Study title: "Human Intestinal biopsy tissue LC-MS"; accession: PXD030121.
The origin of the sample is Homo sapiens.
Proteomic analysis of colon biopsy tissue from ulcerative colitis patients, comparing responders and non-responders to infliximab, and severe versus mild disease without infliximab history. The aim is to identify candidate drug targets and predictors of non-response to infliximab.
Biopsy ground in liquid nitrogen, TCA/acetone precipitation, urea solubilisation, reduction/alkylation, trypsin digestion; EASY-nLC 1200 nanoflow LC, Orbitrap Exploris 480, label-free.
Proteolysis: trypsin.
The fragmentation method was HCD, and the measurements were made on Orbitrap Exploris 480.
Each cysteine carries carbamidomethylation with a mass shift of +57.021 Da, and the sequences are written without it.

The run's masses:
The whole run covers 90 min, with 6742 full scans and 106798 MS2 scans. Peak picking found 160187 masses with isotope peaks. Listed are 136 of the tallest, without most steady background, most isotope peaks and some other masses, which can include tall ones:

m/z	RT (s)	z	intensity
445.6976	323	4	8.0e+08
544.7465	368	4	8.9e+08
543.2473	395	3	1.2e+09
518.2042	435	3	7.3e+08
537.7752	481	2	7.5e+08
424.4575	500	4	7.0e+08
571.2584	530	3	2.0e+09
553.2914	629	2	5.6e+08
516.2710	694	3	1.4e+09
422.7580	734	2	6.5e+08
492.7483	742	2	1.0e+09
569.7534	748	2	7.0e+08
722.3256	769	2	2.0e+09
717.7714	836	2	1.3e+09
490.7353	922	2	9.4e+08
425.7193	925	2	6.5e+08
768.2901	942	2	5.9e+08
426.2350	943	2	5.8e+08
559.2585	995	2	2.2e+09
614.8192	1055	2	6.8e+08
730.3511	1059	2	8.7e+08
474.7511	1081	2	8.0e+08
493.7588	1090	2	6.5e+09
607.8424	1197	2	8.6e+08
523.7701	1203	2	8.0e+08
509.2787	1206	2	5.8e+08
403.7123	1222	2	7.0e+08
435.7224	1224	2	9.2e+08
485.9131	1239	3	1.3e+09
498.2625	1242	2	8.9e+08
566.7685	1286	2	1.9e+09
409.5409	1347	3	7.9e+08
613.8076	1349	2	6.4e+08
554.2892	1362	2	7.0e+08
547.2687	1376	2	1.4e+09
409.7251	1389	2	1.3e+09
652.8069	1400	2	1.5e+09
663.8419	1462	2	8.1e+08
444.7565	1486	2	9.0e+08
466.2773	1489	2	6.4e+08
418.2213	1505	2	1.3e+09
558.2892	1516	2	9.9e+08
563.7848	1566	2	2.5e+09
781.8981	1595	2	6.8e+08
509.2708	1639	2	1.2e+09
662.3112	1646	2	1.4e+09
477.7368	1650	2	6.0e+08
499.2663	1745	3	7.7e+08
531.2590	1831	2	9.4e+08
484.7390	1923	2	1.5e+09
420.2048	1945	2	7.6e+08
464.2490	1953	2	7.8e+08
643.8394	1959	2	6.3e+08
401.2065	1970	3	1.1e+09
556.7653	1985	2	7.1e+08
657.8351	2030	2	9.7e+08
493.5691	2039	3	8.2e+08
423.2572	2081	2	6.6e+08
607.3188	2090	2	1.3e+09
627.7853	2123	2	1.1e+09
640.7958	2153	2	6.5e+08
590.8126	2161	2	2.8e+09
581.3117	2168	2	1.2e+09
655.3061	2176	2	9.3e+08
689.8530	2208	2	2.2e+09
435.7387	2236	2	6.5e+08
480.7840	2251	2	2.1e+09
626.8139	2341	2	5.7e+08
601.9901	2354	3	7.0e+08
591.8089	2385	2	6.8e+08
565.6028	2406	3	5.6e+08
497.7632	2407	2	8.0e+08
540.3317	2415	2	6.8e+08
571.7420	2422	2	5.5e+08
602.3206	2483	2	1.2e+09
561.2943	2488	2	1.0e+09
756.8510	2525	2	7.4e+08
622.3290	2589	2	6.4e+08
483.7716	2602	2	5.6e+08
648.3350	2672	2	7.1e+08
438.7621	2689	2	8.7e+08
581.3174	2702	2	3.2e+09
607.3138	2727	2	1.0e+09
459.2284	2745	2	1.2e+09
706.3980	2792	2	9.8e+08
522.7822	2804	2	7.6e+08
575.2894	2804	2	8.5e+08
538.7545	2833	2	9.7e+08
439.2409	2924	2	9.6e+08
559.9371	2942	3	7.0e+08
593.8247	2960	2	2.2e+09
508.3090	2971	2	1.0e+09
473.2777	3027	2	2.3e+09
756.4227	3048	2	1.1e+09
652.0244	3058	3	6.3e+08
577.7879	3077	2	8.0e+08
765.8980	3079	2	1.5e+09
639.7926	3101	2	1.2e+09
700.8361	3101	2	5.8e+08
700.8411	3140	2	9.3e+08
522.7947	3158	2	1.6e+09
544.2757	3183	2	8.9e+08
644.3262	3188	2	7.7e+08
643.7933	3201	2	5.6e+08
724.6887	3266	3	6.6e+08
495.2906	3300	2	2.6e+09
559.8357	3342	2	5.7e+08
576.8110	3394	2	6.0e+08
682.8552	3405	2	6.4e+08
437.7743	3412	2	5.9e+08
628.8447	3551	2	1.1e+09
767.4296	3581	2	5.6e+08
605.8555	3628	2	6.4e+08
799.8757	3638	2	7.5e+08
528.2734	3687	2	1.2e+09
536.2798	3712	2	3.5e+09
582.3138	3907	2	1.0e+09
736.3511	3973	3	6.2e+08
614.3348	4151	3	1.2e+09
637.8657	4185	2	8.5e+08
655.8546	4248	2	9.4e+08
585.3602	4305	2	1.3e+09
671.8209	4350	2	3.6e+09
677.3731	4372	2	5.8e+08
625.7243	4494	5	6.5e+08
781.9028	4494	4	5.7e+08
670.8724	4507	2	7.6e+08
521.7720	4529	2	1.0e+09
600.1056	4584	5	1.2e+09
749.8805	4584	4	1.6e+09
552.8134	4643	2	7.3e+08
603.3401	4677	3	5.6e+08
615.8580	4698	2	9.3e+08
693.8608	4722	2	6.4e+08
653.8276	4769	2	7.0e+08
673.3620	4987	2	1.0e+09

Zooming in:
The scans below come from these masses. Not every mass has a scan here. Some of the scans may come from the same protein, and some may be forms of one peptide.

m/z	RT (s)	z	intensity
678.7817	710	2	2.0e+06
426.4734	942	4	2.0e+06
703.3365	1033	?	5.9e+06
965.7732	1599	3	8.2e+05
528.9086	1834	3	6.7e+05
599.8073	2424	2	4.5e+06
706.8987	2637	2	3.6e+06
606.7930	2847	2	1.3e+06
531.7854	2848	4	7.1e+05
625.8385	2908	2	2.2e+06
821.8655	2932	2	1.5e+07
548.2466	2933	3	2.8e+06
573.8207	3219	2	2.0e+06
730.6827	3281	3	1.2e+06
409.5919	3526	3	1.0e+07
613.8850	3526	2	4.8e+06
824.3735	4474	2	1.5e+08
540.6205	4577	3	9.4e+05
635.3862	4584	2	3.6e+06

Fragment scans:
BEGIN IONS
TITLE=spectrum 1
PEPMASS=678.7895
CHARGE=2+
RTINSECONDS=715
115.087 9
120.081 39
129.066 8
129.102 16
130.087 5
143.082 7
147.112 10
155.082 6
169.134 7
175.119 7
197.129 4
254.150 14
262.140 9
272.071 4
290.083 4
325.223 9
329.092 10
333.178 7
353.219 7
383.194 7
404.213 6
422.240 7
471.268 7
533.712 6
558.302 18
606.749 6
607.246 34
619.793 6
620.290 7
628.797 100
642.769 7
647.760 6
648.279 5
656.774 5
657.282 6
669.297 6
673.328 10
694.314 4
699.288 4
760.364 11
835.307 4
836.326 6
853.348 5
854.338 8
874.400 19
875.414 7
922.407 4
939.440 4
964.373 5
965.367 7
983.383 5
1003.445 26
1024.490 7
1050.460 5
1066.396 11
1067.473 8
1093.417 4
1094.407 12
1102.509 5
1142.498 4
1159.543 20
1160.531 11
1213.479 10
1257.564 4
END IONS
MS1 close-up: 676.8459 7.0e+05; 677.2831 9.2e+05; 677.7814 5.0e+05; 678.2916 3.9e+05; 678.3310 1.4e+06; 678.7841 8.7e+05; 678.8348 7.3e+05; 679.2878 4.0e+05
Candidates:
#1 ECGADCAK(+43.01)FQK (prob. 40%)
From: N-acetylneuraminate-9-phosphate synthase (NANS, Q9NR45), if the peptide is right
Matched peaks:
imm(F): 120.081
y1-H2O: 129.102
y1-NH3: 130.087
y1: 147.112
b2-H2O: 272.071
b2: 290.083
b3-H2O: 329.092
y3: 422.240
y7-NH3: 922.407
y7: 939.440
y9-NH3: 1050.460
y9: 1067.473

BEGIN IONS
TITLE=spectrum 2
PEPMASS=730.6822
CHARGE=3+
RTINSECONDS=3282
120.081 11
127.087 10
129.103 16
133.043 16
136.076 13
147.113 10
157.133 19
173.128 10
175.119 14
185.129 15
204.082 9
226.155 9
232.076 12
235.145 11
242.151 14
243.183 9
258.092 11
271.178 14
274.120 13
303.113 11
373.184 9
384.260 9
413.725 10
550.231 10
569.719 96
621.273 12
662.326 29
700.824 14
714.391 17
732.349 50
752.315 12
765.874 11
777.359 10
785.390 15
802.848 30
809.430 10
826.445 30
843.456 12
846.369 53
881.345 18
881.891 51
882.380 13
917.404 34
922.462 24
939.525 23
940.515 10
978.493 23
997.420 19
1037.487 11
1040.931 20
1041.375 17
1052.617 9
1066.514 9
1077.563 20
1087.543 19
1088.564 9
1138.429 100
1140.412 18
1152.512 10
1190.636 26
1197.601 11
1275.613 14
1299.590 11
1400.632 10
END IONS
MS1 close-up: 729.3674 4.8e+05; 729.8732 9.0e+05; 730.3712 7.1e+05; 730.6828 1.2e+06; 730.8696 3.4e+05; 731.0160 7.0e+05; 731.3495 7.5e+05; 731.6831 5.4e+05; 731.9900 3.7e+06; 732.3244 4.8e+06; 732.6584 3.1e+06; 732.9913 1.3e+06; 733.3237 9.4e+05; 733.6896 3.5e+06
Candidates:
#1 ALGSPTK(+43.01)QLLPCEMACNEK (prob. 80%)
From: N-acetylneuraminate-9-phosphate synthase (NANS, Q9NR45), if the peptide is right
Matched peaks:
y1-H2O: 129.103
imm(C(cam)): 133.043
y1: 147.113
a2: 157.133
b2: 185.129
b3: 242.151
b8 2+: 413.725
y4: 550.231
y9 2+: 569.719
y5: 621.273
y6: 752.315
b14 2+: 785.390
b8-NH3: 809.430
b8: 826.445
y7: 881.345
b9: 939.525
y8: 1041.375
b10: 1052.617
y9: 1138.429

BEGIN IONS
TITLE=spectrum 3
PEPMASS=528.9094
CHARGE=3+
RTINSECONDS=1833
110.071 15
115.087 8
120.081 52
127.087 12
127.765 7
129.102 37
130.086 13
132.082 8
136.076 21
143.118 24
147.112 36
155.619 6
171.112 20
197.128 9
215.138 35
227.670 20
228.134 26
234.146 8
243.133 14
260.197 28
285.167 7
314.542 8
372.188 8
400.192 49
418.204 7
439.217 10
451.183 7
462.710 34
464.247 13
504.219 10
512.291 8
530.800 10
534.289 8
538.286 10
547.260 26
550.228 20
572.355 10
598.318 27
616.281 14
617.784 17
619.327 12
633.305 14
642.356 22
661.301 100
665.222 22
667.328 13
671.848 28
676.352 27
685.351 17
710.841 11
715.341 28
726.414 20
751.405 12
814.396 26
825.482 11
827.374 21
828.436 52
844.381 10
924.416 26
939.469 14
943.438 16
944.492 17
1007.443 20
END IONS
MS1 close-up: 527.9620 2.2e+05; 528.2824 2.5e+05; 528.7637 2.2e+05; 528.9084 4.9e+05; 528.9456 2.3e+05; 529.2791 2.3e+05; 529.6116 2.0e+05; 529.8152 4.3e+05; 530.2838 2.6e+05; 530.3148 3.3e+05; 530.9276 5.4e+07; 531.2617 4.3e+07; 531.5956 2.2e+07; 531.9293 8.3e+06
Candidates:
#1 RQDFNPCEYDLK (prob. 99%)
From: Tether containing UBX domain for GLUT4 (ASPSCR1, Q9BZE9)
Matched peaks:
imm(F): 120.081
y1-H2O: 129.102
y1-NH3: 130.086
imm(Y): 136.076
y1: 147.112
y2: 260.197
b2: 285.167
b3: 400.192
b7-NH3 2+: 451.183
y7 2+: 462.710
y4: 538.286
b4: 547.260
a5: 633.305
b5: 661.301
int PCEYD: 665.222
y5: 667.328
y7: 924.416

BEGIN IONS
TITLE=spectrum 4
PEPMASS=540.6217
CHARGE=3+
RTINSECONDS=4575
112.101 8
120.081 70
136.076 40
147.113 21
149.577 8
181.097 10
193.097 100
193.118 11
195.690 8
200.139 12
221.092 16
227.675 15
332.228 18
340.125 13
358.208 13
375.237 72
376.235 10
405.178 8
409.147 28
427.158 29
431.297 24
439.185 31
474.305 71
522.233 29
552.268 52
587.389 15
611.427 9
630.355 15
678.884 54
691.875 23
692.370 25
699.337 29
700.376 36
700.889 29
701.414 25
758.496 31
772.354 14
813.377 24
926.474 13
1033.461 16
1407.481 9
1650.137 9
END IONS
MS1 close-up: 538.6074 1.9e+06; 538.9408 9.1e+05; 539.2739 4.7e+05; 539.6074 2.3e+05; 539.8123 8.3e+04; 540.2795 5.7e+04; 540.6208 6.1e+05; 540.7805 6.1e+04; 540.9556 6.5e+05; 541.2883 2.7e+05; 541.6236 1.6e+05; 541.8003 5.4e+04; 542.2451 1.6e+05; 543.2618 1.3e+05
Candidates:
#1 GYPPEDIFNLVGK(+43.01)K (prob. 35%)
From: N-acetylneuraminate-9-phosphate synthase (NANS, Q9NR45), if the peptide is right
Matched peaks:
imm(F): 120.081
imm(Y): 136.076
y1: 147.113
a2: 193.097
b2: 221.092
y3-NH3: 358.208
y3: 375.237
int PPED: 439.185
y4: 474.305
int PPEDI: 552.268
y5: 587.389
y12-NH3 2+: 691.875
int PPEDIF: 699.337
y12 2+: 700.376
b7: 772.354
b9: 1033.461

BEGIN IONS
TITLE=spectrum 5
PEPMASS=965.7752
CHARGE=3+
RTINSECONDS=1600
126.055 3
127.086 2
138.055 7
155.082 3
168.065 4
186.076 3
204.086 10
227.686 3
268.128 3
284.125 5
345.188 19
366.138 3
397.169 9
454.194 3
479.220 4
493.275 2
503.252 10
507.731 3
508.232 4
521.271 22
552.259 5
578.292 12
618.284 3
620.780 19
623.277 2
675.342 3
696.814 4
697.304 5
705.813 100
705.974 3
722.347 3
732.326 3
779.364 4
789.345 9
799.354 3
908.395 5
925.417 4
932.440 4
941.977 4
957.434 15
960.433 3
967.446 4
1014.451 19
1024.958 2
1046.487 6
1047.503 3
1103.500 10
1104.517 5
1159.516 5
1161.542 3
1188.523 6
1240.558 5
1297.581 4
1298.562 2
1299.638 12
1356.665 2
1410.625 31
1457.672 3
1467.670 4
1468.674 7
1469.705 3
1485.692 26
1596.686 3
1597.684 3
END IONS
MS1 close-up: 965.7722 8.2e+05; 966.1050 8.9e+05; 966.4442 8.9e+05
Candidates:
#1 GPP(+15.99)GPVGPP(+15.99)GSNGPVGEP(+15.99)GPEGPAGNDGTP(+15.99)GR (prob. 75%)
From: Collagen alpha-2(V) chain (COL5A2, P05997), if the peptide is right
Matched peaks:
a2: 127.086
b2: 155.082
b3: 268.128
int GPE: 284.125
y3: 345.188
int EP(+15.99)GP: 397.169
int P(+15.99)GPEG: 454.194
y10 2+: 479.220
a6: 493.275
y5: 503.252
y11 2+: 507.731
y11 2+ isotope: 508.232
b6: 521.271
b7: 578.292
y6: 618.284
y13 2+: 620.780
b8: 675.342
y15-H2O 2+: 696.814
y15-NH3 2+: 697.304
y15 2+: 705.813
y7: 732.326
y8: 789.345
y20 2+: 925.417
b11: 932.440
y10: 957.434
y11: 1014.451
b12: 1046.487
b13: 1103.500
y25 2+: 1159.516
y13: 1240.558
y14: 1297.581
b15: 1299.638
b16: 1356.665
y15: 1410.625
b17-H2O: 1467.670
b17-NH3: 1468.674
b17: 1485.692
y17: 1596.686
y17 isotope: 1597.684

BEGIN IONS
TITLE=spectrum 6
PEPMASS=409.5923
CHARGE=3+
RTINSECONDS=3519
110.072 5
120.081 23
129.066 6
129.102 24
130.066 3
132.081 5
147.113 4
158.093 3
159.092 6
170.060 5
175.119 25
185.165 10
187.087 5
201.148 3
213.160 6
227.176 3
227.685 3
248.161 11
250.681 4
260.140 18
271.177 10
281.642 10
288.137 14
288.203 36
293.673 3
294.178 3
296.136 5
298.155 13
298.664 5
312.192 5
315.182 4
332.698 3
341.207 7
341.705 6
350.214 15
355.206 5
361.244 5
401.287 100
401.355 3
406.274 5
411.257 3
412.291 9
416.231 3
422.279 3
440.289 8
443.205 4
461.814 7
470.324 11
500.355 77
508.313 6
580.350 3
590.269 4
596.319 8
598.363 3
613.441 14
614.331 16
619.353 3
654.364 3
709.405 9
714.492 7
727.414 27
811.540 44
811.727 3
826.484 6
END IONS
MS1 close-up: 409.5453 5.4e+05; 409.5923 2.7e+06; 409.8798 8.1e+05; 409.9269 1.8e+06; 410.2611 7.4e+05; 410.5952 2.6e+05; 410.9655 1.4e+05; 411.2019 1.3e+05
Candidates:
#1 TWKPTLVILR (prob. 99%)
From: Actin-related protein 2/3 complex subunit 1B (ARPC1B, O15143)
Matched peaks:
y1-NH3: 158.093
imm(W): 159.092
y1: 175.119
int LV-CO: 185.165
y3 2+: 201.148
int LV: 213.160
int IL: 227.176
y4 2+: 250.681
a2: 260.140
y2-NH3: 271.177
b2: 288.137
y2: 288.203
b5-H2O 2+: 298.664
int PTL: 312.192
int WK: 315.182
b6-H2O 2+: 355.206
y3: 401.287
y7 2+: 406.274
b3: 416.231
int KPTL: 440.289
y8-NH3 2+: 461.814
y8 2+: 470.324
y4: 500.355
b5-H2O: 596.319
y5: 613.441
b5: 614.331
b6-H2O: 709.405
y6: 714.492
b6: 727.414
y7: 811.540
b7: 826.484

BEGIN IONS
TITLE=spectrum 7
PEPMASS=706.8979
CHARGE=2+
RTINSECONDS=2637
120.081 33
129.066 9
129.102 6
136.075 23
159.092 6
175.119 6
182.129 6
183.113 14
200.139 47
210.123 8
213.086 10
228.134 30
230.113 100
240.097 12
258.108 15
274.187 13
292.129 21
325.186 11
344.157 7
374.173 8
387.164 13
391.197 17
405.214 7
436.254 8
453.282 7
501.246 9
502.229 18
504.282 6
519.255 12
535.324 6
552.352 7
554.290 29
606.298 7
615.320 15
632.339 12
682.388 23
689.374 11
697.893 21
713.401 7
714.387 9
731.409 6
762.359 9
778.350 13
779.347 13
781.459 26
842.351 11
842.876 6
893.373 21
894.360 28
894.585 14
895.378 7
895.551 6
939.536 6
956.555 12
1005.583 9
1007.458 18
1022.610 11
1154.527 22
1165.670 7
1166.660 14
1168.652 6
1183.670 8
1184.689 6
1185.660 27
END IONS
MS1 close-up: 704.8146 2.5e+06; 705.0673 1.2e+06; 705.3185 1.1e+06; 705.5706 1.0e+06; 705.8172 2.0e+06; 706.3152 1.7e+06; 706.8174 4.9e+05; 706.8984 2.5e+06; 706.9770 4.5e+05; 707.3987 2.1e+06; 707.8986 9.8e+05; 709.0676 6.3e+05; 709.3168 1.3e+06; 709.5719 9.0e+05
Candidates:
#1 QVYQIVKPLNPN (prob. 99%)
From: N-acetylneuraminate-9-phosphate synthase (NANS, Q9NR45)
Matched peaks:
imm(Y): 136.075
a2: 200.139
b2-H2O: 210.123
y2-NH3: 213.086
b2: 228.134
y2: 230.113
int YQ: 292.129
int PLN: 325.186
y3: 344.157
b3-NH3: 374.173
b3: 391.197
int YQI: 405.214
int KPLN: 453.282
b4-H2O: 501.246
b4-NH3: 502.229
int VYQI: 504.282
b4: 519.255
b9 2+: 535.324
y5: 554.290
b5-NH3: 615.320
b5: 632.339
y6: 682.388
p-H2O 2+: 697.893
b6-H2O: 713.401
b6-NH3: 714.387
b6: 731.409
y7: 781.459
b8-NH3: 939.536
b8: 956.555
b10-H2O: 1165.670
b10-NH3: 1166.660
b10: 1183.670
y10: 1185.660

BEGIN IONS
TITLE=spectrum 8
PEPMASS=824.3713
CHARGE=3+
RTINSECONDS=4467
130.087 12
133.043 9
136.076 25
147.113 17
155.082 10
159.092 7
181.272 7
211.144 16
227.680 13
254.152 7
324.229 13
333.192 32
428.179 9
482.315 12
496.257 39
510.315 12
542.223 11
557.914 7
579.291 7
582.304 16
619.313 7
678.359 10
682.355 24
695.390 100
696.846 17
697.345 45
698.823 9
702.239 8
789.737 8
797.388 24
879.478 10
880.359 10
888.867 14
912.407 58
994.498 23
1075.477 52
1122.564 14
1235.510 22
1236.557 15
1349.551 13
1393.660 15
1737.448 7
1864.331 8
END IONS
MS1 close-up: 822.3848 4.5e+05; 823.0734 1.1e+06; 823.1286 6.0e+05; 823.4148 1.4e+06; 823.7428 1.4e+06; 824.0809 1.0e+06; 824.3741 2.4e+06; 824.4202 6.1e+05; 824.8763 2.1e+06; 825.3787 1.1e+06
Candidates:
#1 LPLWGQPSDQNCYDDSVYWK (prob. 99%)
From: Ammonium transporter Rh type A (RHAG, Q02094)
Matched peaks:
y1-NH3: 130.087
imm(C(cam)): 133.043
imm(Y): 136.076
y1: 147.113
imm(W): 159.092
b2: 211.144
b3: 324.229
y2: 333.192
int QPSD: 428.179
a4: 482.315
y3: 496.257
b4: 510.315
int PSDQN: 542.223
int PLWGQ: 582.304
b6-NH3: 678.359
y5: 682.355
b6: 695.390
y6: 797.388
b8: 879.478
y14-NH3 2+: 880.359
y14 2+: 888.867
y7: 912.407
b9: 994.498
y8: 1075.477
b10: 1122.564
y9: 1235.510
y10: 1349.551

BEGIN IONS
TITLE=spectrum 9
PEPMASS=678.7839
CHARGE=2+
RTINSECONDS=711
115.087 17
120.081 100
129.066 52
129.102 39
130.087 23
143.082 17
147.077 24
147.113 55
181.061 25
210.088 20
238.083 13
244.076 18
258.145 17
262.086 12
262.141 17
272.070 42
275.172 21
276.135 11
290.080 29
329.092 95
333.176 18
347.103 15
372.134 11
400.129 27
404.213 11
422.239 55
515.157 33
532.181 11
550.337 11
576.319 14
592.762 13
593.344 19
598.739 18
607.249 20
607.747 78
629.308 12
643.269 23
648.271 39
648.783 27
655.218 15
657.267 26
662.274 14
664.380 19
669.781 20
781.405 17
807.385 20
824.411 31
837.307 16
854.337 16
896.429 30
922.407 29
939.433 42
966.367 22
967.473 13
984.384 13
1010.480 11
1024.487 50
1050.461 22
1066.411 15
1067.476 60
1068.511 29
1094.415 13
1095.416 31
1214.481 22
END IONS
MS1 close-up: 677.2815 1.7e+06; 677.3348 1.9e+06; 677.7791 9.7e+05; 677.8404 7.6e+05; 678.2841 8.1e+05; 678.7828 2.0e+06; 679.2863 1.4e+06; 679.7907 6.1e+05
Candidates:
#1 ECGADCAK(+43.01)FQK (prob. 90%)
From: N-acetylneuraminate-9-phosphate synthase (NANS, Q9NR45)
Matched peaks:
imm(F): 120.081
int GA: 129.066
y1-H2O: 129.102
y1-NH3: 130.087
y1: 147.113
y2-NH3: 258.145
a2: 262.086
b2-H2O: 272.070
y2: 275.172
int FQ: 276.135
b2: 290.080
b3-H2O: 329.092
b3: 347.103
b4-H2O: 400.129
y3: 422.239
b5-H2O: 515.157
y4-NH3: 576.319
y4: 593.344
y5: 664.380
p-H2O 2+: 669.781
y6-NH3: 807.385
y6: 824.411
y7-NH3: 922.407
y7: 939.433
y8: 1010.480
y9-NH3: 1050.461
y9: 1067.476

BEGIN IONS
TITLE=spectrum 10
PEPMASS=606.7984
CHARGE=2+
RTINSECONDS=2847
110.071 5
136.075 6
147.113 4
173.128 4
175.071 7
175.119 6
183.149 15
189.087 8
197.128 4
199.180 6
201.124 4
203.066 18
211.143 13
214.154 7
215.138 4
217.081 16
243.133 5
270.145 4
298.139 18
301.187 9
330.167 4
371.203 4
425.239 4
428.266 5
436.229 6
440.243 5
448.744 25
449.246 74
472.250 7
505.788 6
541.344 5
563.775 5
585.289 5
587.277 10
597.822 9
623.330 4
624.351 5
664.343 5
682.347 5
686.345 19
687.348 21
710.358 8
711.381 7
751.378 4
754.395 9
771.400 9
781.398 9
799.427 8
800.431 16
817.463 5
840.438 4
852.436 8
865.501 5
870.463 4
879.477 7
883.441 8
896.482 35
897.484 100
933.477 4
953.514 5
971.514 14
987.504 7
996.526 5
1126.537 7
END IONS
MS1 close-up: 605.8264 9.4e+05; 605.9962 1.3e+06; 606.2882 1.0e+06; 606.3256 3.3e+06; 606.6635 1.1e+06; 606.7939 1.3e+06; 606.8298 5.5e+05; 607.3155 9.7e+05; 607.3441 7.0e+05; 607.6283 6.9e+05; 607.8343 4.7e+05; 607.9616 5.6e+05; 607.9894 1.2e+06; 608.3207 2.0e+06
Candidates:
#1 SELEFK(+43.01)FNR (prob. 40%)
From: N-acetylneuraminate-9-phosphate synthase (NANS, Q9NR45), if the peptide is right
Matched peaks:
y1: 175.119
a2: 189.087
b2: 217.081
b3: 330.167
y3: 436.229
y5: 754.395
y6: 883.441
y7: 996.526

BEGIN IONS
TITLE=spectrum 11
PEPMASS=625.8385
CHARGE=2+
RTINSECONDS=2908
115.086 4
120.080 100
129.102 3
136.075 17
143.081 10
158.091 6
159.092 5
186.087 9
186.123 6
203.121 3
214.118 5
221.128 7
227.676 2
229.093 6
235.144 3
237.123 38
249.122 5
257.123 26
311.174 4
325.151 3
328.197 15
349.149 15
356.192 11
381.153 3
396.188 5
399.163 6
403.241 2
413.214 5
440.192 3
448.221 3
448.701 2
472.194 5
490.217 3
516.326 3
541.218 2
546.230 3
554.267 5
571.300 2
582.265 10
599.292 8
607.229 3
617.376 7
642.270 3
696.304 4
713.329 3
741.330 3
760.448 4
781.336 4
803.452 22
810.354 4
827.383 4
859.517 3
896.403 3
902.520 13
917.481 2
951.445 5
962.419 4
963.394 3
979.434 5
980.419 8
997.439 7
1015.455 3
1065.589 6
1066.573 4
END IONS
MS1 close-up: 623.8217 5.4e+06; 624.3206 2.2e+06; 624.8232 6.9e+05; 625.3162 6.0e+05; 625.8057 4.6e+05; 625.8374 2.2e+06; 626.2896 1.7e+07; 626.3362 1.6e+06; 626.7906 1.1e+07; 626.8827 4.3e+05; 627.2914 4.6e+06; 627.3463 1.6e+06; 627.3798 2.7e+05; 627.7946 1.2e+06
Candidates:
#1 NAYVWTLK(+43.01)GR (prob. 90%)
From: Actin-related protein 2/3 complex subunit 1B (ARPC1B, O15143)
Matched peaks:
imm(Y): 136.075
a2: 158.091
imm(W): 159.092
b2: 186.087
b3: 349.149
y3: 403.241
b4: 448.221
y4: 516.326
y5: 617.376
y6: 803.452
y7: 902.520
y8: 1065.589

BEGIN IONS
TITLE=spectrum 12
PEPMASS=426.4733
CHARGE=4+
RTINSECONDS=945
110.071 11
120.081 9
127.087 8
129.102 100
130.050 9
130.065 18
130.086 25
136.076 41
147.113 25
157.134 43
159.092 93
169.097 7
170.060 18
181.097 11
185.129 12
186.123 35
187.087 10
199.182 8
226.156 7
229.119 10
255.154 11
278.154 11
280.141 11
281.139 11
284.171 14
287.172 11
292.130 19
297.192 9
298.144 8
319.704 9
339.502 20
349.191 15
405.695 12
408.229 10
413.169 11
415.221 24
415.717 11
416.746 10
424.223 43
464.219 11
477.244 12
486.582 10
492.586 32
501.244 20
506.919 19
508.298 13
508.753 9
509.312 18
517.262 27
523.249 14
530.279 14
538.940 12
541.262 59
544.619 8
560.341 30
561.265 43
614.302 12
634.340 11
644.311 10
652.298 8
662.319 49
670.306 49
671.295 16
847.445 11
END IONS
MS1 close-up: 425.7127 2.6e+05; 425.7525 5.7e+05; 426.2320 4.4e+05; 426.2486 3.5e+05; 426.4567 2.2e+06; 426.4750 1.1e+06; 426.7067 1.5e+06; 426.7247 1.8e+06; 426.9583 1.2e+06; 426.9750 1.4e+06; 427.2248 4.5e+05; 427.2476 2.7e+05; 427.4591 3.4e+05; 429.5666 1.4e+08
Candidates: no peptide assigned

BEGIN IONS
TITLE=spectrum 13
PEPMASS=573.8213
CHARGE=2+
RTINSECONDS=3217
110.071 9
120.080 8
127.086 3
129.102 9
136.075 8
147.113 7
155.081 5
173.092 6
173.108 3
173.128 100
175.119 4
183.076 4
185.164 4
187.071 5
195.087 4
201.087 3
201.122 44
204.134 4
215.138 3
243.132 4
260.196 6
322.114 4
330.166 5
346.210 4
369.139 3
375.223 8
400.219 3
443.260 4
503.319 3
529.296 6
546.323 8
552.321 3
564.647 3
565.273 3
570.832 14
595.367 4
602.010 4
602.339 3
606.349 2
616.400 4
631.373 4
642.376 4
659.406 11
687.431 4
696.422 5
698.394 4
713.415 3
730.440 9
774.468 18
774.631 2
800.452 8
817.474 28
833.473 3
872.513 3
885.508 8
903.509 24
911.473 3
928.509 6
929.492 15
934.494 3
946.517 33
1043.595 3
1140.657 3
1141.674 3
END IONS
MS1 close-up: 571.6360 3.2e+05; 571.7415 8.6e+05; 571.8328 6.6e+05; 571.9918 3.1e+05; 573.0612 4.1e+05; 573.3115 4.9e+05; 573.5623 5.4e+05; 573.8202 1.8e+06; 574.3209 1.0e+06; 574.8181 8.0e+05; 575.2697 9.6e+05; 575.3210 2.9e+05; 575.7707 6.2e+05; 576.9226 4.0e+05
Candidates:
#1 SLESALK(+43.01)DLK (prob. 90%)
From: Actin-related protein 2/3 complex subunit 1B (ARPC1B, O15143)
Matched peaks:
y1-H2O: 129.102
y1: 147.113
a2: 173.128
b2: 201.122
int LE-CO: 215.138
int LE: 243.132
y2: 260.196
b3: 330.166
y3: 375.223
int LK(+43.01)D: 400.219
int SALK(+43.01): 443.260
y4-NH3: 529.296
y4: 546.323
y5-NH3: 642.376
y5: 659.406
y6-NH3: 713.415
y6: 730.440
y7-NH3: 800.452
y7: 817.474
y8-H2O: 928.509
y8-NH3: 929.492
y8: 946.517

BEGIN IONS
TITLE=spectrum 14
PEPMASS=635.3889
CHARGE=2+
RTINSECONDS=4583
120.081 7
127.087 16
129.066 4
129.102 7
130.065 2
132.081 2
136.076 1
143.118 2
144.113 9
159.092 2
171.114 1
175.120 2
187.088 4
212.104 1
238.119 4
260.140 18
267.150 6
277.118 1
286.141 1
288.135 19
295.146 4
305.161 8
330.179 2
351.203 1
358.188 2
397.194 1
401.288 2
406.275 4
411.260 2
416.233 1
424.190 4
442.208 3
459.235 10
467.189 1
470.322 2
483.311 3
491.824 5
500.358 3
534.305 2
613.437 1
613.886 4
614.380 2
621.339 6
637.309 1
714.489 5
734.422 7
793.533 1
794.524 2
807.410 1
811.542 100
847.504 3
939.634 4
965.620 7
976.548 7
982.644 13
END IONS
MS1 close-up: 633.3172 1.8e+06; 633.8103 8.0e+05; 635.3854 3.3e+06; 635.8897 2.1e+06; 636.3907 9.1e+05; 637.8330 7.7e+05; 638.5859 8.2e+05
Relative to scan 6, this peptide measures about 43.01 Da heavier. Recurring here: scan 6's b2, y1, y3, y4, y5, y6, y7 and y7 2+. Moved by the same mass, divided by the ion's charge: scan 6's b3 to 459.235, y8 2+ to 491.824.
Candidates:
#1 TWK(+43.01)PTLVILR (prob. 90%)
From: Actin-related protein 2/3 complex subunit 1B (ARPC1B, O15143)
Matched peaks:
imm(W): 159.092
y1: 175.120
a2: 260.140
b2: 288.135
int WK(+43.01): 358.188
y3: 401.288
y7 2+: 406.275
int PTLV: 411.260
b3-NH3: 442.208
b3: 459.235
y8-NH3 2+: 483.311
y8 2+: 491.824
y4: 500.358
y5: 613.437
y6: 714.489
y7-H2O: 793.533
y7: 811.542
y8-NH3: 965.620
y8: 982.644

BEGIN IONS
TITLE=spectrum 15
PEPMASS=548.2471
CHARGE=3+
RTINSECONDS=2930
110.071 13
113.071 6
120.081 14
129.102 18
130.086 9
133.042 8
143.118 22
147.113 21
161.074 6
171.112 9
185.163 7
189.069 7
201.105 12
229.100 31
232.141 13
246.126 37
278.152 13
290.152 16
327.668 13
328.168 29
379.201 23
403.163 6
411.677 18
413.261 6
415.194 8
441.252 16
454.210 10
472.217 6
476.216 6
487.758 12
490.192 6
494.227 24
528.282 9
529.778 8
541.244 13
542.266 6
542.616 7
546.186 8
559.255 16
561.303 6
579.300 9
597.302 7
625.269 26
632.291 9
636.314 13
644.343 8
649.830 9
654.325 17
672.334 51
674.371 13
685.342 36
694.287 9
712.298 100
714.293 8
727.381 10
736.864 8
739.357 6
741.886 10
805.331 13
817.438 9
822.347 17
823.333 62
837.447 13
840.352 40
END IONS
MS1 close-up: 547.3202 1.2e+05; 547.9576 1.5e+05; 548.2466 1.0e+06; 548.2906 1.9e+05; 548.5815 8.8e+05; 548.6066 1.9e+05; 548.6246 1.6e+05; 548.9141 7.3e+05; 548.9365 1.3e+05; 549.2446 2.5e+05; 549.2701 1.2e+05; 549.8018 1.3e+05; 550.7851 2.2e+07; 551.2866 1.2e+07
Candidates:
#1 PMVISSGMQSMDTMK (prob. 99%)
From: N-acetylneuraminate-9-phosphate synthase (NANS, Q9NR45)
Matched peaks:
y1-H2O: 129.102
y1-NH3: 130.086
y1: 147.113
int GM-CO: 161.074
int GM: 189.069
a2: 201.105
b2: 229.100
y2: 278.152
b3: 328.168
y3: 379.201
y7-H2O 2+: 411.677
b4: 441.252
y13 3+: 472.217
y4-H2O: 476.216
y4: 494.227
b5: 528.282
b6-H2O: 597.302
y5: 625.269
a7: 644.343
b7-H2O: 654.325
b7: 672.334
y6-H2O: 694.287
y6: 712.298
y7-H2O: 822.347
y7-NH3: 823.333
y7: 840.352

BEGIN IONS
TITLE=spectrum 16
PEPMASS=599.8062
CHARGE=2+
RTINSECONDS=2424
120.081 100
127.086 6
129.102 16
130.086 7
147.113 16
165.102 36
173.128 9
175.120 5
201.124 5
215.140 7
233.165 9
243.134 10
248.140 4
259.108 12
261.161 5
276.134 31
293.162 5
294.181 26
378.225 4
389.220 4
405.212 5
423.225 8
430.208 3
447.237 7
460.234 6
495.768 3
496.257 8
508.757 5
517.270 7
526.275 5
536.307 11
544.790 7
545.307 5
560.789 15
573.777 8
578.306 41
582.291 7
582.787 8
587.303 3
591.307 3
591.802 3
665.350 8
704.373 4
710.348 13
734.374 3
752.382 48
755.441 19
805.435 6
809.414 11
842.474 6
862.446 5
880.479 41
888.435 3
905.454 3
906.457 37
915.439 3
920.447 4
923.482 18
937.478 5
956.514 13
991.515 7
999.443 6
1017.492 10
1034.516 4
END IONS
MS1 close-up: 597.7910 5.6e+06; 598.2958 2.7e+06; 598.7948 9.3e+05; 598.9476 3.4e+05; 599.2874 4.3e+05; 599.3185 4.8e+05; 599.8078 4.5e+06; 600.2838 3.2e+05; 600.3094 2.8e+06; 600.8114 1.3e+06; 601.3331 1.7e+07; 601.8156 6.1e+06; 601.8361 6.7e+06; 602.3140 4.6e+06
Candidates:
#1 FQK(+43.01)SELEFK (prob. 90%)
From: N-acetylneuraminate-9-phosphate synthase (NANS, Q9NR45)
Matched peaks:
imm(F): 120.081
y1-H2O: 129.102
y1-NH3: 130.086
y1: 147.113
int EL-CO: 215.140
int EL: 243.134
a2: 248.140
b2-NH3: 259.108
b2: 276.134
y2: 294.181
y3-H2O: 405.212
y3: 423.225
b3-NH3: 430.208
b3: 447.237
y8-H2O 2+: 517.270
y8 2+: 526.275
y4: 536.307
y5: 665.350
y6-H2O: 734.374
y6: 752.382
y7-NH3: 906.457
y7: 923.482
y8-NH3: 1034.516

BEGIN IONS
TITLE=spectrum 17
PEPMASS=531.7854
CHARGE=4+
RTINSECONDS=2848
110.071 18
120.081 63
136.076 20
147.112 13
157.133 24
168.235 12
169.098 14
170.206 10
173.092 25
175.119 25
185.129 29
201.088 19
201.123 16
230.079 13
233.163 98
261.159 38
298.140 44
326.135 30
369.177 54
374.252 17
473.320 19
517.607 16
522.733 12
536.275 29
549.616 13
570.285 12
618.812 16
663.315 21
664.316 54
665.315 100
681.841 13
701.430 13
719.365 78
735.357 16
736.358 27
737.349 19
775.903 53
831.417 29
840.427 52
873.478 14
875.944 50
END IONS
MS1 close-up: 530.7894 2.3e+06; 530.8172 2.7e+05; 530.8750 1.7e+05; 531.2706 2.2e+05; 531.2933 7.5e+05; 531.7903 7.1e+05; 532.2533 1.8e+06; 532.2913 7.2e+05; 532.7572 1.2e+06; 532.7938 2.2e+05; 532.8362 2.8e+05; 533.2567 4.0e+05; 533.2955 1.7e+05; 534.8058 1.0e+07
Candidates:
#1 FIIAEIGQNHQGDLDVAKR (prob. 99%)
From: N-acetylneuraminate-9-phosphate synthase (NANS, Q9NR45)
Matched peaks:
imm(H): 110.071
imm(F): 120.081
int IA-CO: 157.133
int AE-CO: 173.092
y1: 175.119
int IA: 185.129
int AE: 201.088
a2: 233.163
b2: 261.159
y3: 374.252
y4: 473.320
y14 3+: 517.607
y12-H2O 2+: 681.841
y6: 701.430
y13 2+: 719.365
y14 2+: 775.903
y15-H2O 2+: 831.417
y15 2+: 840.427
y8: 873.478
b16 2+: 875.944

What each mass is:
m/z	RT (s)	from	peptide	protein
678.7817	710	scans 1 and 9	ECGADCAK(+43.01)FQK	NANS
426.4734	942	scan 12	no label	-
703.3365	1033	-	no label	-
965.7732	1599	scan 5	GPP(+15.99)GPVGPP(+15.99)GSNGPVGEP(+15.99)GPEGPAGNDGTP(+15.99)GR (uncertain)	COL5A2, if the peptide is right
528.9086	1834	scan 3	RQDFNPCEYDLK	ASPSCR1
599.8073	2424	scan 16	FQK(+43.01)SELEFK	NANS
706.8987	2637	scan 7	QVYQIVKPLNPN	NANS
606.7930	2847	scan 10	SELEFK(+43.01)FNR (only a guess)	NANS, if the peptide is right
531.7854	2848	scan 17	FIIAEIGQNHQGDLDVAKR	NANS
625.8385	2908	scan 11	NAYVWTLK(+43.01)GR	ARPC1B
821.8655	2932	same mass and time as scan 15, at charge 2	PMVISSGMQSMDTMK	NANS
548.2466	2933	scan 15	PMVISSGMQSMDTMK	NANS
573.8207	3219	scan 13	SLESALK(+43.01)DLK	ARPC1B
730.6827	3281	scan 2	ALGSPTK(+43.01)QLLPCEMACNEK (uncertain)	NANS, if the peptide is right
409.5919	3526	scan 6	TWKPTLVILR	ARPC1B
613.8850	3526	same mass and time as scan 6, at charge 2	TWKPTLVILR	ARPC1B
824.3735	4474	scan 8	LPLWGQPSDQNCYDDSVYWK	RHAG
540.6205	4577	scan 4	GYPPEDIFNLVGK(+43.01)K (only a guess)	NANS, if the peptide is right
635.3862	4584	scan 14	TWK(+43.01)PTLVILR	ARPC1B

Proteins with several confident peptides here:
- Scans 6, 11, 13 and 14: 3 peptides of Actin-related protein 2/3 complex subunit 1B (ARPC1B, O15143). These scans cover residues 75-94 and 361-370 of its 372 residues.
- Scans 7, 9, 15, 16 and 17: 5 peptides of N-acetylneuraminate-9-phosphate synthase (NANS, Q9NR45). These scans cover residues 20-38, 45-61 and 152-178 of its 359 residues. Scans 1, 2, 4 and 10 may belong here too.